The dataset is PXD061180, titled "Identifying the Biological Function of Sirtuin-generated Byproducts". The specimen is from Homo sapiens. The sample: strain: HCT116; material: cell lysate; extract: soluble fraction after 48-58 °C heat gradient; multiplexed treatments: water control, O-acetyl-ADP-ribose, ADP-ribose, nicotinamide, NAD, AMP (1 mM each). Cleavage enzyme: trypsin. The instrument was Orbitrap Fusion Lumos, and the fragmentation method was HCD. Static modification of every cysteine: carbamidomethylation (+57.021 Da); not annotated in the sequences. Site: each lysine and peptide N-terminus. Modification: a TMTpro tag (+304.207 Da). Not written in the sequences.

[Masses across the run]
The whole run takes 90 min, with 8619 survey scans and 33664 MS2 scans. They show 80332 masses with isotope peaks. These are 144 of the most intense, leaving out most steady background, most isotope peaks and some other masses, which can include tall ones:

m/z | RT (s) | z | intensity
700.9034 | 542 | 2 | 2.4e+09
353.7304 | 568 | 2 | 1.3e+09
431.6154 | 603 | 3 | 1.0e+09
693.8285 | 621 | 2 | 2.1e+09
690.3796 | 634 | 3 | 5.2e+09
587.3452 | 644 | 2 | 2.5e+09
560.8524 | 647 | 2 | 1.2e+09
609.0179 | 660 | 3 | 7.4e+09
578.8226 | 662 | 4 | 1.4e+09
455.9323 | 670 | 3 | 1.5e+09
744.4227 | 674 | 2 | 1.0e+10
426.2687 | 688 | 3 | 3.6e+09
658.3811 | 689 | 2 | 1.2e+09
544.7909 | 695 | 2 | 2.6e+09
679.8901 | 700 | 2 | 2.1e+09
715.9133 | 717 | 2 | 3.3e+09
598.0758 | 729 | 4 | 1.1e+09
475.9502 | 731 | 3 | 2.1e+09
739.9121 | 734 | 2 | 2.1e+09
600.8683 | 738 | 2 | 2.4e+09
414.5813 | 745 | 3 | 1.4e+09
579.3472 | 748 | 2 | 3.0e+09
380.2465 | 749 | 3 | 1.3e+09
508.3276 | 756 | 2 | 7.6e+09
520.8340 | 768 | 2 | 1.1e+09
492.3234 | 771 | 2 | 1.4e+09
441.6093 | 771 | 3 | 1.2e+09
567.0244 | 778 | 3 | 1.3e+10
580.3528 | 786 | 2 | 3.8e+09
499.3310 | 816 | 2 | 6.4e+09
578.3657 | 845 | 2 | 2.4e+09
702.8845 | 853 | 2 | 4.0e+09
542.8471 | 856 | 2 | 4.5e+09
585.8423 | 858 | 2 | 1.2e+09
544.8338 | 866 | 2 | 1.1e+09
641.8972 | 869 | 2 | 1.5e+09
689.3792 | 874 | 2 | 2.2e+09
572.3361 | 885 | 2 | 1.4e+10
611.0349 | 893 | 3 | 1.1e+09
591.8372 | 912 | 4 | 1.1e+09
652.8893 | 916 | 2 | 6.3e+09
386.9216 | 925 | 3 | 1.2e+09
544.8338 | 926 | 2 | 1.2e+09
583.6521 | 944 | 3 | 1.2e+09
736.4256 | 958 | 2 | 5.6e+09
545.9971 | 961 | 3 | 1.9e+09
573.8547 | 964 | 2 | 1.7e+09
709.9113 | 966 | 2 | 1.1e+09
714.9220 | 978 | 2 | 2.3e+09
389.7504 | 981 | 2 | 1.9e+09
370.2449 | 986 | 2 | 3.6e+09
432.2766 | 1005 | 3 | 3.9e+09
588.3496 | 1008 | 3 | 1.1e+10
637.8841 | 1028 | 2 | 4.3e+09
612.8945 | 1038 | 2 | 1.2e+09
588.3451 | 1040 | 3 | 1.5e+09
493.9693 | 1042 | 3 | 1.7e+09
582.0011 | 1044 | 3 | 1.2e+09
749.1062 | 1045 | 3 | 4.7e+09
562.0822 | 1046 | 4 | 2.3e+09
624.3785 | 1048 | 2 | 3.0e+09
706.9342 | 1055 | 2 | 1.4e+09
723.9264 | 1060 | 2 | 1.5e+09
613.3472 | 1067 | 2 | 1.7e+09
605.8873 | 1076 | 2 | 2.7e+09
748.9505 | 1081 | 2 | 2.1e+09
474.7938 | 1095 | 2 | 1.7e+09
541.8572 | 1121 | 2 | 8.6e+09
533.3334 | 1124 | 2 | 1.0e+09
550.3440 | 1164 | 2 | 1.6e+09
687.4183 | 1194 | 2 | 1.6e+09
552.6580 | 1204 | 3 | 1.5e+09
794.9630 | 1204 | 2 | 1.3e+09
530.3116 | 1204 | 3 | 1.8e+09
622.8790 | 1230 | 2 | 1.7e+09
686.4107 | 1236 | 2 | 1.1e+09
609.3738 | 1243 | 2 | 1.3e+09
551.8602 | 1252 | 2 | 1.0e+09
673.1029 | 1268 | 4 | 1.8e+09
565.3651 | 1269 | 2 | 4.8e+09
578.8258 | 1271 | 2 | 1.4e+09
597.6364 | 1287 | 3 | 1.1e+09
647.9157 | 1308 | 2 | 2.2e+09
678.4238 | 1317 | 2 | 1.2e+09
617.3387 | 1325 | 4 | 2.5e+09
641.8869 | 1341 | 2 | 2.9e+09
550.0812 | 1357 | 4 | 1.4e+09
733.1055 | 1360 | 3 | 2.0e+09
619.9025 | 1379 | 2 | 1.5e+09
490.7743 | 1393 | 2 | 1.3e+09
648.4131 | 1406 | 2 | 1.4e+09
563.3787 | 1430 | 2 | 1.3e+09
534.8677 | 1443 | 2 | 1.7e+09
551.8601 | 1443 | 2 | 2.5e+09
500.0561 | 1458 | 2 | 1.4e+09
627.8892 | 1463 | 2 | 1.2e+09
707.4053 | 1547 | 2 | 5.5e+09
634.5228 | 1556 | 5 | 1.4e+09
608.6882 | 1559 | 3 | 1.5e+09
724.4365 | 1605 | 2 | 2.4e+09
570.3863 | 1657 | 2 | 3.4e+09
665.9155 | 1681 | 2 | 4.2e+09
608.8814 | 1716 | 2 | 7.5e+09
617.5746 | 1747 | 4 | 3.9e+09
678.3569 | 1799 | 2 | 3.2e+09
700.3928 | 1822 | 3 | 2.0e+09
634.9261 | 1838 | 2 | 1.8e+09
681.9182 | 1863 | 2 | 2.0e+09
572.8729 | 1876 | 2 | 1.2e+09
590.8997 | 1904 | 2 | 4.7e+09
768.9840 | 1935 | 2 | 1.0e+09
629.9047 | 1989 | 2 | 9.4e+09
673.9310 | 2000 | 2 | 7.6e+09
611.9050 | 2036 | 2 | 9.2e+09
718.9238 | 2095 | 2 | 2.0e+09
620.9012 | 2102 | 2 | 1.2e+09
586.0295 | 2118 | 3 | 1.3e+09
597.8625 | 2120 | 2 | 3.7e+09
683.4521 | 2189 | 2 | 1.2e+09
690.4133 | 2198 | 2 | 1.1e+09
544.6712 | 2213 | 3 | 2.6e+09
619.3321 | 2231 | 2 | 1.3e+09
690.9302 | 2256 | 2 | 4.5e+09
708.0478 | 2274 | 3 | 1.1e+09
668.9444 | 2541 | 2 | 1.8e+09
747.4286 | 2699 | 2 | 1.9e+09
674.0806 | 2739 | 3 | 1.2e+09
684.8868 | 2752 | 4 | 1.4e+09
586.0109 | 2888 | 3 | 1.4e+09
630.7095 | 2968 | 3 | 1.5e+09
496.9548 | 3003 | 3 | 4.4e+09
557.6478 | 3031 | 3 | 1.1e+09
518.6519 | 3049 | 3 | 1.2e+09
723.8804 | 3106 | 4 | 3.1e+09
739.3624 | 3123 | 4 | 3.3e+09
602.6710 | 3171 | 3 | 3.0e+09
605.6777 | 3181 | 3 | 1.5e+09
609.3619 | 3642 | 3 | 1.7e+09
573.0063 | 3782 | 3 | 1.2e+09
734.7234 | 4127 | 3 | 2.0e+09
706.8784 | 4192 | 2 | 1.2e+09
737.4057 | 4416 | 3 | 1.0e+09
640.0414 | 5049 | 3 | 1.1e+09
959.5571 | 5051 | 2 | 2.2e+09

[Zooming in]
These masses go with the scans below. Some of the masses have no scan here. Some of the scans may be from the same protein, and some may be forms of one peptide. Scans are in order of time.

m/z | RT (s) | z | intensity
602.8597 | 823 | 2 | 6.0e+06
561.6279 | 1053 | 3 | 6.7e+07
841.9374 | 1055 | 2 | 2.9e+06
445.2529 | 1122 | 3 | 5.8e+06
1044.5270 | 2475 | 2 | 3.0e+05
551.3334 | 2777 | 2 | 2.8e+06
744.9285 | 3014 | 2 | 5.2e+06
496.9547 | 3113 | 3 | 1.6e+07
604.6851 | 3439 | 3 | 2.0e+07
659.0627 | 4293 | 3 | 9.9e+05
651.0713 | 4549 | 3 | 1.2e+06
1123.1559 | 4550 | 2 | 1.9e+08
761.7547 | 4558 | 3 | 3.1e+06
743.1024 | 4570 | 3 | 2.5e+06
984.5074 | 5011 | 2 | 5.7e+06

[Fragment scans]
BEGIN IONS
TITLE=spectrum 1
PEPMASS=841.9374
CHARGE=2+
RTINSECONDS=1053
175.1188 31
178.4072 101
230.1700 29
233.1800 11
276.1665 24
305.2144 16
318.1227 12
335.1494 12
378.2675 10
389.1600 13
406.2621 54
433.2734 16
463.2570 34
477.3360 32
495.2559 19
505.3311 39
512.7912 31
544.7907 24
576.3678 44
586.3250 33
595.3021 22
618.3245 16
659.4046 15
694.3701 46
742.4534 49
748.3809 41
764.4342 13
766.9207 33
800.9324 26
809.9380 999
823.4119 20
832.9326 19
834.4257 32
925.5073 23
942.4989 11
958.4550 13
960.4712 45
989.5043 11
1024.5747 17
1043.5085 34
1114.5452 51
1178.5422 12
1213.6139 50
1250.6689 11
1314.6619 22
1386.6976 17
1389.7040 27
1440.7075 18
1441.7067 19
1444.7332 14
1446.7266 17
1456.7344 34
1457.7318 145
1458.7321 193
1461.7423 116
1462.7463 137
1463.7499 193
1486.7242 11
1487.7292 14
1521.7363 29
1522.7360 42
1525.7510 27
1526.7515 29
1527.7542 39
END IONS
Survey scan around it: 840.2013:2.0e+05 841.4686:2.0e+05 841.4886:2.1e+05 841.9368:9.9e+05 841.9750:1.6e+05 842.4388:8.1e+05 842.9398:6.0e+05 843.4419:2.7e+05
Best match: TVAM(+15.99)HEVFLCR
How sure: high, 90%
Other possibilities: nothing close
From: Sorting nexin-6 (SNX6, Q9UNH7)
Identified fragments:
809.9380  precursor-64(2+)
406.2621  b1
1114.5452  y9-64
1213.6139  y10-64
694.3701  y5
960.4712  y7
576.3678  b3
505.3311  b2
1043.5085  y8-64
477.3360  a2
175.1188  y1
544.7907  b7(2+)
925.5073  b6-64
595.3021  y4
823.4119  y6
832.9326  precursor-18(2+)
495.2559  b6(2+)
1024.5747  b7-64
305.2144  whole tag
618.3245  b8(2+)
659.4046  b4-64
1178.5422  y9
318.1227  y2-17
335.1494  y2
989.5043  b6
378.2675  a1

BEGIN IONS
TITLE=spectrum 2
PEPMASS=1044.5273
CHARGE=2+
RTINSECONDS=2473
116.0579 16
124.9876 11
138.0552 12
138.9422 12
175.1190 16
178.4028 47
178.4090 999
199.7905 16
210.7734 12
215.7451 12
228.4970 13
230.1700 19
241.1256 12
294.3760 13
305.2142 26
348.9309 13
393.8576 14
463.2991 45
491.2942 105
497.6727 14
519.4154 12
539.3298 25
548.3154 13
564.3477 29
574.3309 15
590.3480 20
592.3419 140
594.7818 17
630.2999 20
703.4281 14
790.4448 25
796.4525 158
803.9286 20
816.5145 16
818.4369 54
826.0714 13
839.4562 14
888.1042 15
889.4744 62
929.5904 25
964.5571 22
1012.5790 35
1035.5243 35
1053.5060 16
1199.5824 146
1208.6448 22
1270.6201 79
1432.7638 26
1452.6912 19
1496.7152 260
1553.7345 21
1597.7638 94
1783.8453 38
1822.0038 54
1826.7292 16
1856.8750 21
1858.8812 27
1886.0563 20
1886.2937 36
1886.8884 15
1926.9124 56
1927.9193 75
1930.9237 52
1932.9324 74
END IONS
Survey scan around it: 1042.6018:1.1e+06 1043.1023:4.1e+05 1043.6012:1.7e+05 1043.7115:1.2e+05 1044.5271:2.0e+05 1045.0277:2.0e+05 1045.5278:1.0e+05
Best match: WTPEAPGSGTTCPGLPR
How sure: moderate, 80%
Other possibilities: anything else, very low, 20%
From: Nucleolar protein 3 (NOL3, O60936), if the peptide is right
Identified fragments:
1496.7152  y15
1199.5824  y12
592.3419  b2
491.2942  b1
1597.7638  y16
1270.6201  y13
889.4744  b5
818.4369  b4
463.2991  a1
1035.5243  precursor-18(2+)
564.3477  a2
305.2142  whole tag
790.4448  a4
539.3298  y5
175.1190  y1
574.3309  b2-18

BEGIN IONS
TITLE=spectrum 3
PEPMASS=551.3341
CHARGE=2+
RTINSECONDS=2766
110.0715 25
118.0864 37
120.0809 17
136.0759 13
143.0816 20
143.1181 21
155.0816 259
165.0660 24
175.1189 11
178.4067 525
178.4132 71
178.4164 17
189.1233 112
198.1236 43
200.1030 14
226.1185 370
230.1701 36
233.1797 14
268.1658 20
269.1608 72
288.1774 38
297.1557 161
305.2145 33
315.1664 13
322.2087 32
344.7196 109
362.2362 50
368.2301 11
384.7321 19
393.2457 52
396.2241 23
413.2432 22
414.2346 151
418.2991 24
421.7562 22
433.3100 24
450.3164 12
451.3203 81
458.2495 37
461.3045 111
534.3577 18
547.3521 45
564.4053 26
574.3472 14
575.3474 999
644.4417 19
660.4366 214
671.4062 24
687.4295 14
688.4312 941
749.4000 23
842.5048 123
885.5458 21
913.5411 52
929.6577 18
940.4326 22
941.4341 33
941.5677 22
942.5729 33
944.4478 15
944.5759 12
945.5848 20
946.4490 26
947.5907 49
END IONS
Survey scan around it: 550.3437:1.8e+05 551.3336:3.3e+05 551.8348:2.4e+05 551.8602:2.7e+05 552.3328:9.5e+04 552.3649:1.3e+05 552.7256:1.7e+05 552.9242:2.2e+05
Best match: GVNLPGAAV
How sure: very high, 99%
Other possibilities: nothing close
From: Pyruvate kinase PKM (PKM, P14618)
Identified fragments:
575.3474  b3
688.4312  b4
226.1185  int. PGA
155.0816  int. PG
660.4366  a4
297.1557  int. PGAA
414.2346  y5
842.5048  b6
189.1233  y2
461.3045  b2
913.5411  b7
362.2362  b1
547.3521  a3
118.0864  y1
305.2145  whole tag
671.4062  b4-17
433.3100  a2
885.5458  a7
143.0816  int. AA
268.1658  int. LPG
200.1030  int. GAA

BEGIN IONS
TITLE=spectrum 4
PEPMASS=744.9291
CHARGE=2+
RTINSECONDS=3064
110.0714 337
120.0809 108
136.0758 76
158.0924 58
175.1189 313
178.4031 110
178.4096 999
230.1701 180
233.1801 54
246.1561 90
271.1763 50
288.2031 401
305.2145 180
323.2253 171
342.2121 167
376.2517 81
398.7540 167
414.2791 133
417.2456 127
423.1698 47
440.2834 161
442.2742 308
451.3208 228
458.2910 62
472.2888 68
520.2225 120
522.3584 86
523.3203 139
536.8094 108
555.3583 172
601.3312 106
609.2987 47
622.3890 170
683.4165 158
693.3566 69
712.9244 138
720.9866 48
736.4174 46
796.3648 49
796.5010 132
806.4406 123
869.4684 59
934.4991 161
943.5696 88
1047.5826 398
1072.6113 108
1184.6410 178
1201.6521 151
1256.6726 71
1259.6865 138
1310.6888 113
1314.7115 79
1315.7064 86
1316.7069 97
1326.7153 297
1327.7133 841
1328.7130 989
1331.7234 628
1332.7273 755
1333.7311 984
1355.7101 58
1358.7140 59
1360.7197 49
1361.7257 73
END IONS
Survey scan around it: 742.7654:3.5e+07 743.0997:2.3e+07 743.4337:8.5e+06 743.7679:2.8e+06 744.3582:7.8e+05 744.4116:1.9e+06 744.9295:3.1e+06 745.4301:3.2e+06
Best match: HLQLFEELR
How sure: very high, 99%
Other possibilities: nothing close
From: Pyruvate kinase PKM (PKM, P14618)
Identified fragments:
288.2031  y2
1047.5826  y8
110.0714  Imm-H
175.1189  y1
442.2742  b1
305.2145  whole tag
555.3583  b2
398.7540  b4(2+)
934.4991  y7
683.4165  b3
1201.6521  b7
414.2791  a1
796.5010  b4
417.2456  y3
806.4406  y6
536.8094  b6(2+)
1072.6113  b6
120.0809  Imm-F
601.3312  b7(2+)
943.5696  b5
693.3566  y5
472.2888  b5(2+)
158.0924  y1-17
271.1763  y2-17
736.4174  precursor-17(2+)

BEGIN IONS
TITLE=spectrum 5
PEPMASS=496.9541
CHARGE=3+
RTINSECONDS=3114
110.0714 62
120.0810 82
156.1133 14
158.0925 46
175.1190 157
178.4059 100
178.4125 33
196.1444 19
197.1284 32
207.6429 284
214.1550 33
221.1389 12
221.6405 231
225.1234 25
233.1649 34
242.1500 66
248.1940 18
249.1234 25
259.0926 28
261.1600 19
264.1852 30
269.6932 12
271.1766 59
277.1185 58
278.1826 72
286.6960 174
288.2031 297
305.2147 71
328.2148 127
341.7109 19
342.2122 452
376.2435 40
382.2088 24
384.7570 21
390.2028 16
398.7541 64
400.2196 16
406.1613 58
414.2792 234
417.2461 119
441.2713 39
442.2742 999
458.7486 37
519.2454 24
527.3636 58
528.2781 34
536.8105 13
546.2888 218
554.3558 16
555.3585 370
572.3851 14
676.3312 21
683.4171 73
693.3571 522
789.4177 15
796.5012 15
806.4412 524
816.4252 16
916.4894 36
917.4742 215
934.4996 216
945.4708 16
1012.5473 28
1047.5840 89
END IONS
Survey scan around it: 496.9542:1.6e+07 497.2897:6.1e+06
Same neutral mass as scan 4, in a different charge state. The peaks in common include that scan's b6(2+), y1, y2, y3, y5, y6, y7 and y8.
Best match: HLQLFEELR
How sure: very high, 99%
Other possibilities: nothing close
From: Pyruvate kinase PKM (PKM, P14618)
Identified fragments:
442.2742  b1
806.4412  y6
693.3571  y5
342.2122  b3(2+)
555.3585  b2
288.2031  y2
414.2792  a1
221.6405  b1(2+)
546.2888  y4
934.4996  y7
917.4742  y7-17
175.1190  y1
417.2461  y3
1047.5840  y8
120.0810  Imm-F
683.4171  b3
278.1826  b2(2+)
305.2147  whole tag
242.1500  int. LQ
398.7541  b4(2+)
110.0714  Imm-H
271.1766  y2-17
406.1613  int. FEE
527.3636  a2
277.1185  int. FE
158.0925  y1-17
458.7486  y7-18(2+)
916.4894  y7-18
233.1649  int. LF-28
528.2781  y4-18
214.1550  int. LQ-28
259.0926  int. EE
249.1234  int. FE-28
519.2454  int. LFEE
676.3312  y5-17
261.1600  int. LF
400.2196  y3-17
390.2028  int. LFE
796.5012  b4
789.4177  y6-17
536.8105  b6(2+)

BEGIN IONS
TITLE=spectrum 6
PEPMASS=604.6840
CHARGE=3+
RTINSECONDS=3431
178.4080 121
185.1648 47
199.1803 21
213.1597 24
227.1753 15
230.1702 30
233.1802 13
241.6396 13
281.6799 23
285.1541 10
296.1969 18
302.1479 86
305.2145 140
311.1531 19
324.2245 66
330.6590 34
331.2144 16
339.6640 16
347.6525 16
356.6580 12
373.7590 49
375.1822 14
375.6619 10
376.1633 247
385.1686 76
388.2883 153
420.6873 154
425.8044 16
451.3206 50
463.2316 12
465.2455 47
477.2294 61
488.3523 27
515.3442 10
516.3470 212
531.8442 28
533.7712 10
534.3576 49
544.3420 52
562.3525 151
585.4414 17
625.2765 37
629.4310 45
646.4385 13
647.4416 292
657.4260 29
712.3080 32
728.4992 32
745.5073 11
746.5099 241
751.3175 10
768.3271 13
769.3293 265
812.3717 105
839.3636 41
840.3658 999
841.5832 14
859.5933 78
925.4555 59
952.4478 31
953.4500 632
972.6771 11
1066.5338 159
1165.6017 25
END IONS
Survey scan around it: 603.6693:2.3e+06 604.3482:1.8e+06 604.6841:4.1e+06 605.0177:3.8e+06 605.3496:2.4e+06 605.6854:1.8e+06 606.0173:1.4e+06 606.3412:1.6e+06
Best match: CCSGAIIVLT(-18.01)K
How sure: high, 90%
Other possibilities: nothing close
From: Pyruvate kinase PKM (PKM, P14618)
Identified fragments:
840.3658  b5
953.4500  b6
647.4416  y3
769.3293  b4
746.5099  y4
516.3470  y2-18
1066.5338  b7
305.2145  whole tag
812.3717  a5
859.5933  y5
324.2245  y3(2+)
925.4555  a6
451.3206  y1
534.3576  y2
373.7590  y4(2+)
185.1648  int. IV-28
465.2455  b1
629.4310  y3-18
625.2765  b2
712.3080  b3
728.4992  y4-18
1165.6017  b8
213.1597  int. IV
199.1803  int. II-28
296.1969  int. VLT(-18.01)
227.1753  int. II
841.5832  y5-18
972.6771  y6
751.3175  b4-18

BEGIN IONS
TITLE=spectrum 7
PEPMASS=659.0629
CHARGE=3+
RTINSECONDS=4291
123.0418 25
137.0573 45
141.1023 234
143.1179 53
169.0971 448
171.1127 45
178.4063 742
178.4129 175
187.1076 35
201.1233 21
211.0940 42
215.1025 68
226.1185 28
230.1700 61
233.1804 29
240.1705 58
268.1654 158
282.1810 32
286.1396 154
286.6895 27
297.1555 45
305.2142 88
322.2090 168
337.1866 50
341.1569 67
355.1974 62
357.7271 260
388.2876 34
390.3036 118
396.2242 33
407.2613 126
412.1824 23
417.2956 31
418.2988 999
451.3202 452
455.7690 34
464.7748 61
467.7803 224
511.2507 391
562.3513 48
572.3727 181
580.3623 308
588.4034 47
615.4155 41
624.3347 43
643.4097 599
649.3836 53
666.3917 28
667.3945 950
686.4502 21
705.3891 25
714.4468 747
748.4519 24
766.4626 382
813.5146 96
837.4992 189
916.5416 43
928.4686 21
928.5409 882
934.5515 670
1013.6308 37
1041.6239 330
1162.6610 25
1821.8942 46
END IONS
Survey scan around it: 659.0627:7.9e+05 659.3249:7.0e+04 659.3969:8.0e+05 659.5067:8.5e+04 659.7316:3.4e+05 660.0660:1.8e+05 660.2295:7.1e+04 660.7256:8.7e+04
Best match: LPGAAVDLPAVSEK
How sure: very high, 99%
Other possibilities: nothing close
From: Pyruvate kinase PKM (PKM, P14618)
Identified fragments:
418.2988  b1
667.3945  y3
928.5409  b7
714.4468  b5
934.5515  y6
643.4097  b4
451.3202  y1
169.0971  int. PA
511.2507  int. PGAAVD
766.4626  y4
1041.6239  b8
580.3623  y2
141.1023  int. PA-28
467.7803  y6(2+)
837.4992  y5
572.3727  b3
268.1654  int. PAV
286.1396  int. AVD
390.3036  a1
813.5146  b6
305.2142  whole tag
215.1025  int. VD
355.1974  int. PAVS
649.3836  y3-18
143.1179  int. AV-28
562.3513  y2-18
171.1127  int. AV
297.1555  int. PGAA
916.5416  y6-18
615.4155  a4
1013.6308  a8
187.1076  int. VS
396.2242  int. PGAAV
282.1810  int. LPA
226.1185  int. PGA
1162.6610  y8
748.4519  y4-18
686.4502  a5

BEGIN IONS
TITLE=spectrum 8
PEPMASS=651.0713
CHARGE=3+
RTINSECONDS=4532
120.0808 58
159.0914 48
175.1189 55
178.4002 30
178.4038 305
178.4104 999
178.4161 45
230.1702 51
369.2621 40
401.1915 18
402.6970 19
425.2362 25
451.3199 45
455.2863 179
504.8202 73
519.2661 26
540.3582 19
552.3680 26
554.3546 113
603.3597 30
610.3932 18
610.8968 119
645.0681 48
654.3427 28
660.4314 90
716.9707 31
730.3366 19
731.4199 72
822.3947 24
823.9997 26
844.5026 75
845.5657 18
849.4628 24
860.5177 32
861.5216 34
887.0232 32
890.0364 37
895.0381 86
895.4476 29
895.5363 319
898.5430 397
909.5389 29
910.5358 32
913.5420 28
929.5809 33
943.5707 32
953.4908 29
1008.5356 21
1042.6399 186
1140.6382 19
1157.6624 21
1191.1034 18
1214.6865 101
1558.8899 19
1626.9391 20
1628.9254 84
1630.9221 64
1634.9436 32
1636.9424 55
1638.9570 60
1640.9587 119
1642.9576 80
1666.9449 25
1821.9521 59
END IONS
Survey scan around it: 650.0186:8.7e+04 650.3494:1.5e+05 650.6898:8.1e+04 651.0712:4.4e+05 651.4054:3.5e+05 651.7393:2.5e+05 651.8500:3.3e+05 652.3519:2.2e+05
Best match: KGDVVIVLTGWR
How sure: very high, 99%
Other possibilities: nothing close
From: Pyruvate kinase PKM (PKM, P14618)
Identified fragments:
1042.6399  y9
455.2863  b3(2+)
610.8968  b6(2+)
554.3546  b5(2+)
1214.6865  y11
660.4314  b7(2+)
844.5026  y7
504.8202  b4(2+)
731.4199  y6
175.1189  y1
645.0681  precursor-18(3+)
159.0914  Imm-W
369.2621  b1(2+)
943.5707  y8
716.9707  b8(2+)
519.2661  y4
1157.6624  y10
1140.6382  y10-17
401.1915  y3-17

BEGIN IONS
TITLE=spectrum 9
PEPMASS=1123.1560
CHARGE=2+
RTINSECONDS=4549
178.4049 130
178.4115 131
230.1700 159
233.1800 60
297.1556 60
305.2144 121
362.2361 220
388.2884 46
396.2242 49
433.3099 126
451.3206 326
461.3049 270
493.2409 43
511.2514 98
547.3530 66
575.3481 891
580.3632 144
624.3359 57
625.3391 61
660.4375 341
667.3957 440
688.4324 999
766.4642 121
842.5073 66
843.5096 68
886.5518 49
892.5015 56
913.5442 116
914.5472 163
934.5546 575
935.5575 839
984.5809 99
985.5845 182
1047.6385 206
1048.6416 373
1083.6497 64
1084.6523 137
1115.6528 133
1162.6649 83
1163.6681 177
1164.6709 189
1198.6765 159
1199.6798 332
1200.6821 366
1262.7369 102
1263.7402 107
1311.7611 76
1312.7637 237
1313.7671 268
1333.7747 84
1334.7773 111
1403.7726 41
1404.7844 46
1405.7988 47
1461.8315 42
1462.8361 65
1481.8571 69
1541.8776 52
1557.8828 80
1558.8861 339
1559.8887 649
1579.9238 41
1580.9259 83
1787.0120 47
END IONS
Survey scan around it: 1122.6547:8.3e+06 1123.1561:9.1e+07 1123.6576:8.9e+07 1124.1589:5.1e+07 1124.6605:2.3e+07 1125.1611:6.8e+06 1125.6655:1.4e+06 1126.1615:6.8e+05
Against scan 7, this peptide measures about 270.13 Da heavier. The peaks in common include scan 7's y1, y2, y3, y4, y6 and y8. Shifted by that mass: scan 7's b1 to 688.4324 (b4 here), b3 to 842.5073 (b6 here), b4 to 913.5442 (b7 here), b5 to 984.5809 (b8 here), b6 to 1083.6497 (b9 here).
Best match: GVNLPGAAVDLPAVSEK
How sure: very high, 99%
Other possibilities: nothing close
From: Pyruvate kinase PKM (PKM, P14618)
Identified fragments:
688.4324  b4
575.3481  b3
934.5546  y6
667.3957  y3
660.4375  a4
451.3206  y1
461.3049  b2
362.2361  b1
1047.6385  y7
1198.6765  b10
580.3632  y2
433.3099  a2
305.2144  whole tag
766.4642  y4
913.5442  b7
984.5809  b8
511.2514  int. PGAAVD
1162.6649  y8
1557.8828  y13
1311.7611  b11
843.5096  b6 isotope
547.3530  a3
842.5073  b6
1462.8361  b13-17
1083.6497  b9
297.1556  int. PGAA
396.2242  int. PGAAV
1461.8315  b13-18

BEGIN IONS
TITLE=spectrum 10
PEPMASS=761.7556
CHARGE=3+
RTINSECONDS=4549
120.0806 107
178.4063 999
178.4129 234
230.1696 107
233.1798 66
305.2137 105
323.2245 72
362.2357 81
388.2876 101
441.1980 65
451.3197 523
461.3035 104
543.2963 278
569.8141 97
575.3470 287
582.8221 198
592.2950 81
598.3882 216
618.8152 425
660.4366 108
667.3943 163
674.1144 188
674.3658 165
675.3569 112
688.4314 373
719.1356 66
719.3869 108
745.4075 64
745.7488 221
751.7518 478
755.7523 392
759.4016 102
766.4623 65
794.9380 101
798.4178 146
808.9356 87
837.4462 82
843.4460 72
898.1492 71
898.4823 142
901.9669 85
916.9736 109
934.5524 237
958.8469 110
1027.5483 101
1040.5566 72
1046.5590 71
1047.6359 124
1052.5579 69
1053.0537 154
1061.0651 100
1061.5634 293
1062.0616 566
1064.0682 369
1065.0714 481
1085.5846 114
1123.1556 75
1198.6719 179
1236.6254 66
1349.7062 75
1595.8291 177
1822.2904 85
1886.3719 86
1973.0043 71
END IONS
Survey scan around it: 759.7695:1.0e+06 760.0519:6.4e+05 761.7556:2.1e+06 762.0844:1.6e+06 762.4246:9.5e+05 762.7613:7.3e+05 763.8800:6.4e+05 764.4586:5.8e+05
Against scan 9, this peptide measures about 37.95 Da heavier. Shared peaks include scan 9's b2, b3, b4, y1, y3, y4, y6 and y7. Shifted by that mass: scan 9's b10 to 1236.6254, b11 to 1349.7062, y13 to 1595.8291.
Best match: GVNLPGAAVDLPAVSEK and a calcium ion in place of two protons (+37.947 Da), position not fixed by the fragments
How sure: high, 90%
Other possibilities: nothing close
From: Pyruvate kinase PKM (PKM, P14618)
Identified fragments:
451.3197  y1
755.7523  precursor-18(3+)
688.4314  b4
575.3470  b3
934.5524  y6
1595.8291  y13
667.3943  y3
798.4178  y13(2+)
1047.6359  y7
660.4366  a4
305.2137  whole tag
461.3035  b2
592.2950  y8-17(2+)
362.2357  b1
1349.7062  b11
1236.6254  b10
766.4623  y4

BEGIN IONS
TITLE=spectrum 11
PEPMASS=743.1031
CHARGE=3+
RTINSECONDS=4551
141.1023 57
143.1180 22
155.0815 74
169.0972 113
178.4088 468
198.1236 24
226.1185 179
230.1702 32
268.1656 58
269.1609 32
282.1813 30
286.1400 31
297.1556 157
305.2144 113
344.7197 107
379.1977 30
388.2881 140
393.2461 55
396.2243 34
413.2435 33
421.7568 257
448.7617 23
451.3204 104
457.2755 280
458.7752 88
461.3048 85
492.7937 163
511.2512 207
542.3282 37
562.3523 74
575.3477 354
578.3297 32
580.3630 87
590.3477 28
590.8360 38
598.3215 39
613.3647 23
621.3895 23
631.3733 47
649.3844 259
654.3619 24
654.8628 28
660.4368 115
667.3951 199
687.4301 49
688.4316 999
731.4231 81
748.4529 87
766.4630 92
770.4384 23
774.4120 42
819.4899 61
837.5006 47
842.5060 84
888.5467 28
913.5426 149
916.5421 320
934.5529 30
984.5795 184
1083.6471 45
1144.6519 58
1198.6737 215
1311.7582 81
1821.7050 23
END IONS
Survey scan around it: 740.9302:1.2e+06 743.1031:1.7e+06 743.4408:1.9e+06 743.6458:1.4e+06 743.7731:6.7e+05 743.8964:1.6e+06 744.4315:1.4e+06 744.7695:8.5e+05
Best match: GVNLPGAAVDLPAVS(-18.01)EK
How sure: low, 45%
Other possibilities: anything else, low, 55%
From: Pyruvate kinase PKM (PKM, P14618), if the peptide is right
Identified fragments:
688.4316  b4
575.3477  b3
916.5421  y6
649.3844  y3
1198.6737  b10
511.2512  int. PGAAVD
984.5795  b8
226.1185  int. PGA
297.1556  int. PGAA
913.5426  b7
660.4368  a4
305.2144  whole tag
169.0972  int. PA
451.3204  y1
458.7752  y6(2+)
748.4529  y4
580.3630  y2
461.3048  b2
842.5060  b6
1311.7582  b11
731.4231  y4-17
155.0815  int. PG
562.3523  y2-18
819.4899  y5
1144.6519  y8
268.1656  int. LPG
141.1023  int. PA-28
631.3733  y3-18
1083.6471  b9
396.2243  int. PGAAV
286.1400  int. AVD
282.1813  int. LPA
770.4384  y13(2+)
613.3647  y9-18(2+)

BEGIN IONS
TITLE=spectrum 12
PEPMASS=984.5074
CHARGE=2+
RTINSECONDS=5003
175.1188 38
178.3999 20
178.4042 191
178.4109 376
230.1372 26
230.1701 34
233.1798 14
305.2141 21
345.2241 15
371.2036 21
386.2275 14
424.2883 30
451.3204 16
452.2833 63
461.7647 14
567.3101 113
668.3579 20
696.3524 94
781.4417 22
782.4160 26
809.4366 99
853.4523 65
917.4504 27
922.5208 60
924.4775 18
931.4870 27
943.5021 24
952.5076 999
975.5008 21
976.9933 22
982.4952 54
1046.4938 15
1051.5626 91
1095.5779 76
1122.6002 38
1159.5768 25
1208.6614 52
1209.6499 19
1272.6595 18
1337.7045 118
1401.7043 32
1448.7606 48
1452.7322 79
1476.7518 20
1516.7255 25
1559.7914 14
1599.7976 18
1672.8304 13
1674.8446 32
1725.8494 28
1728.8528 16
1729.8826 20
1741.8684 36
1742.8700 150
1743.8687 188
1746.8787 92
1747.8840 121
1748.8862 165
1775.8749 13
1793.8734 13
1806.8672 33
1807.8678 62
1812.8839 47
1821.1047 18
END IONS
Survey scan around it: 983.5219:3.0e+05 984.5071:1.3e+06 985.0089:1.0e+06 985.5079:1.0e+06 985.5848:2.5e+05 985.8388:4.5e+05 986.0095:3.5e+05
Best match: FDEILEASD(-18.01)GIM(+15.99)VAR
How sure: moderate, 70%
Other possibilities: FDEILEAS(-18.01)DGIM(+15.99)VAR, very low, 15%; anything else, very low, 15%
The peaks do not settle the modification site.
From: Pyruvate kinase PKM (PKM, P14618)
Identified fragments under the best match:
952.5076  precursor-64(2+)
1337.7045  y13-64
567.3101  b2
809.4366  b4
696.3524  b3
1051.5626  b6
1452.7322  y14-64
1095.5779  y11-64
853.4523  y9-64
452.2833  b1
922.5208  b5
982.4952  y10-64
1208.6614  y12-64
1448.7606  a11
1122.6002  b7
175.1188  y1
1401.7043  y13
424.2883  a1
917.4504  y9
782.4160  y8-64
1516.7255  y14
1159.5768  y11
781.4417  a4
305.2141  whole tag
975.5008  precursor-18(2+)
1476.7518  b11
668.3579  a3
1272.6595  y12
345.2241  y3
1046.4938  y10
1559.7914  b12-64
1775.8749  b14-18

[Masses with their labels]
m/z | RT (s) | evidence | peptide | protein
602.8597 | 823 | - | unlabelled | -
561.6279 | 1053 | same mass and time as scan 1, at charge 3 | TVAM(+15.99)HEVFLCR | SNX6
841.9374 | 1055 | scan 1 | TVAM(+15.99)HEVFLCR | SNX6
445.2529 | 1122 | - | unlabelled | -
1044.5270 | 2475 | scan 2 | WTPEAPGSGTTCPGLPR (uncertain) | NOL3, if the peptide is right
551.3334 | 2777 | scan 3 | GVNLPGAAV | PKM
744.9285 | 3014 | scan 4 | HLQLFEELR | PKM
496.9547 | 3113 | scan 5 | HLQLFEELR | PKM
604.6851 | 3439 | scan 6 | CCSGAIIVLT(-18.01)K | PKM
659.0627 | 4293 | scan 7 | LPGAAVDLPAVSEK | PKM
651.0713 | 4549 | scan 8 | KGDVVIVLTGWR | PKM
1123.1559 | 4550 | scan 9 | GVNLPGAAVDLPAVSEK | PKM
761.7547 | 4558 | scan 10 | GVNLPGAAVDLPAVSEK with a calcium ion in place of two protons (+37.947 Da); the site is not settled | PKM
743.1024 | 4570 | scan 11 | GVNLPGAAVDLPAVS(-18.01)EK (only a guess) | PKM, if the peptide is right
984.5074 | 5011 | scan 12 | FDEILEASD(-18.01)GIM(+15.99)VAR (site uncertain) | PKM

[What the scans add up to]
- Scans 3, 4, 5, 6, 7, 8, 9, 10 and 12: 7 peptides of Pyruvate kinase PKM (PKM, P14618). These scans cover residues 208-224, 280-294, 391-399, 423-433 and 505-516 of its 531 residues. Scan 11 may belong here too.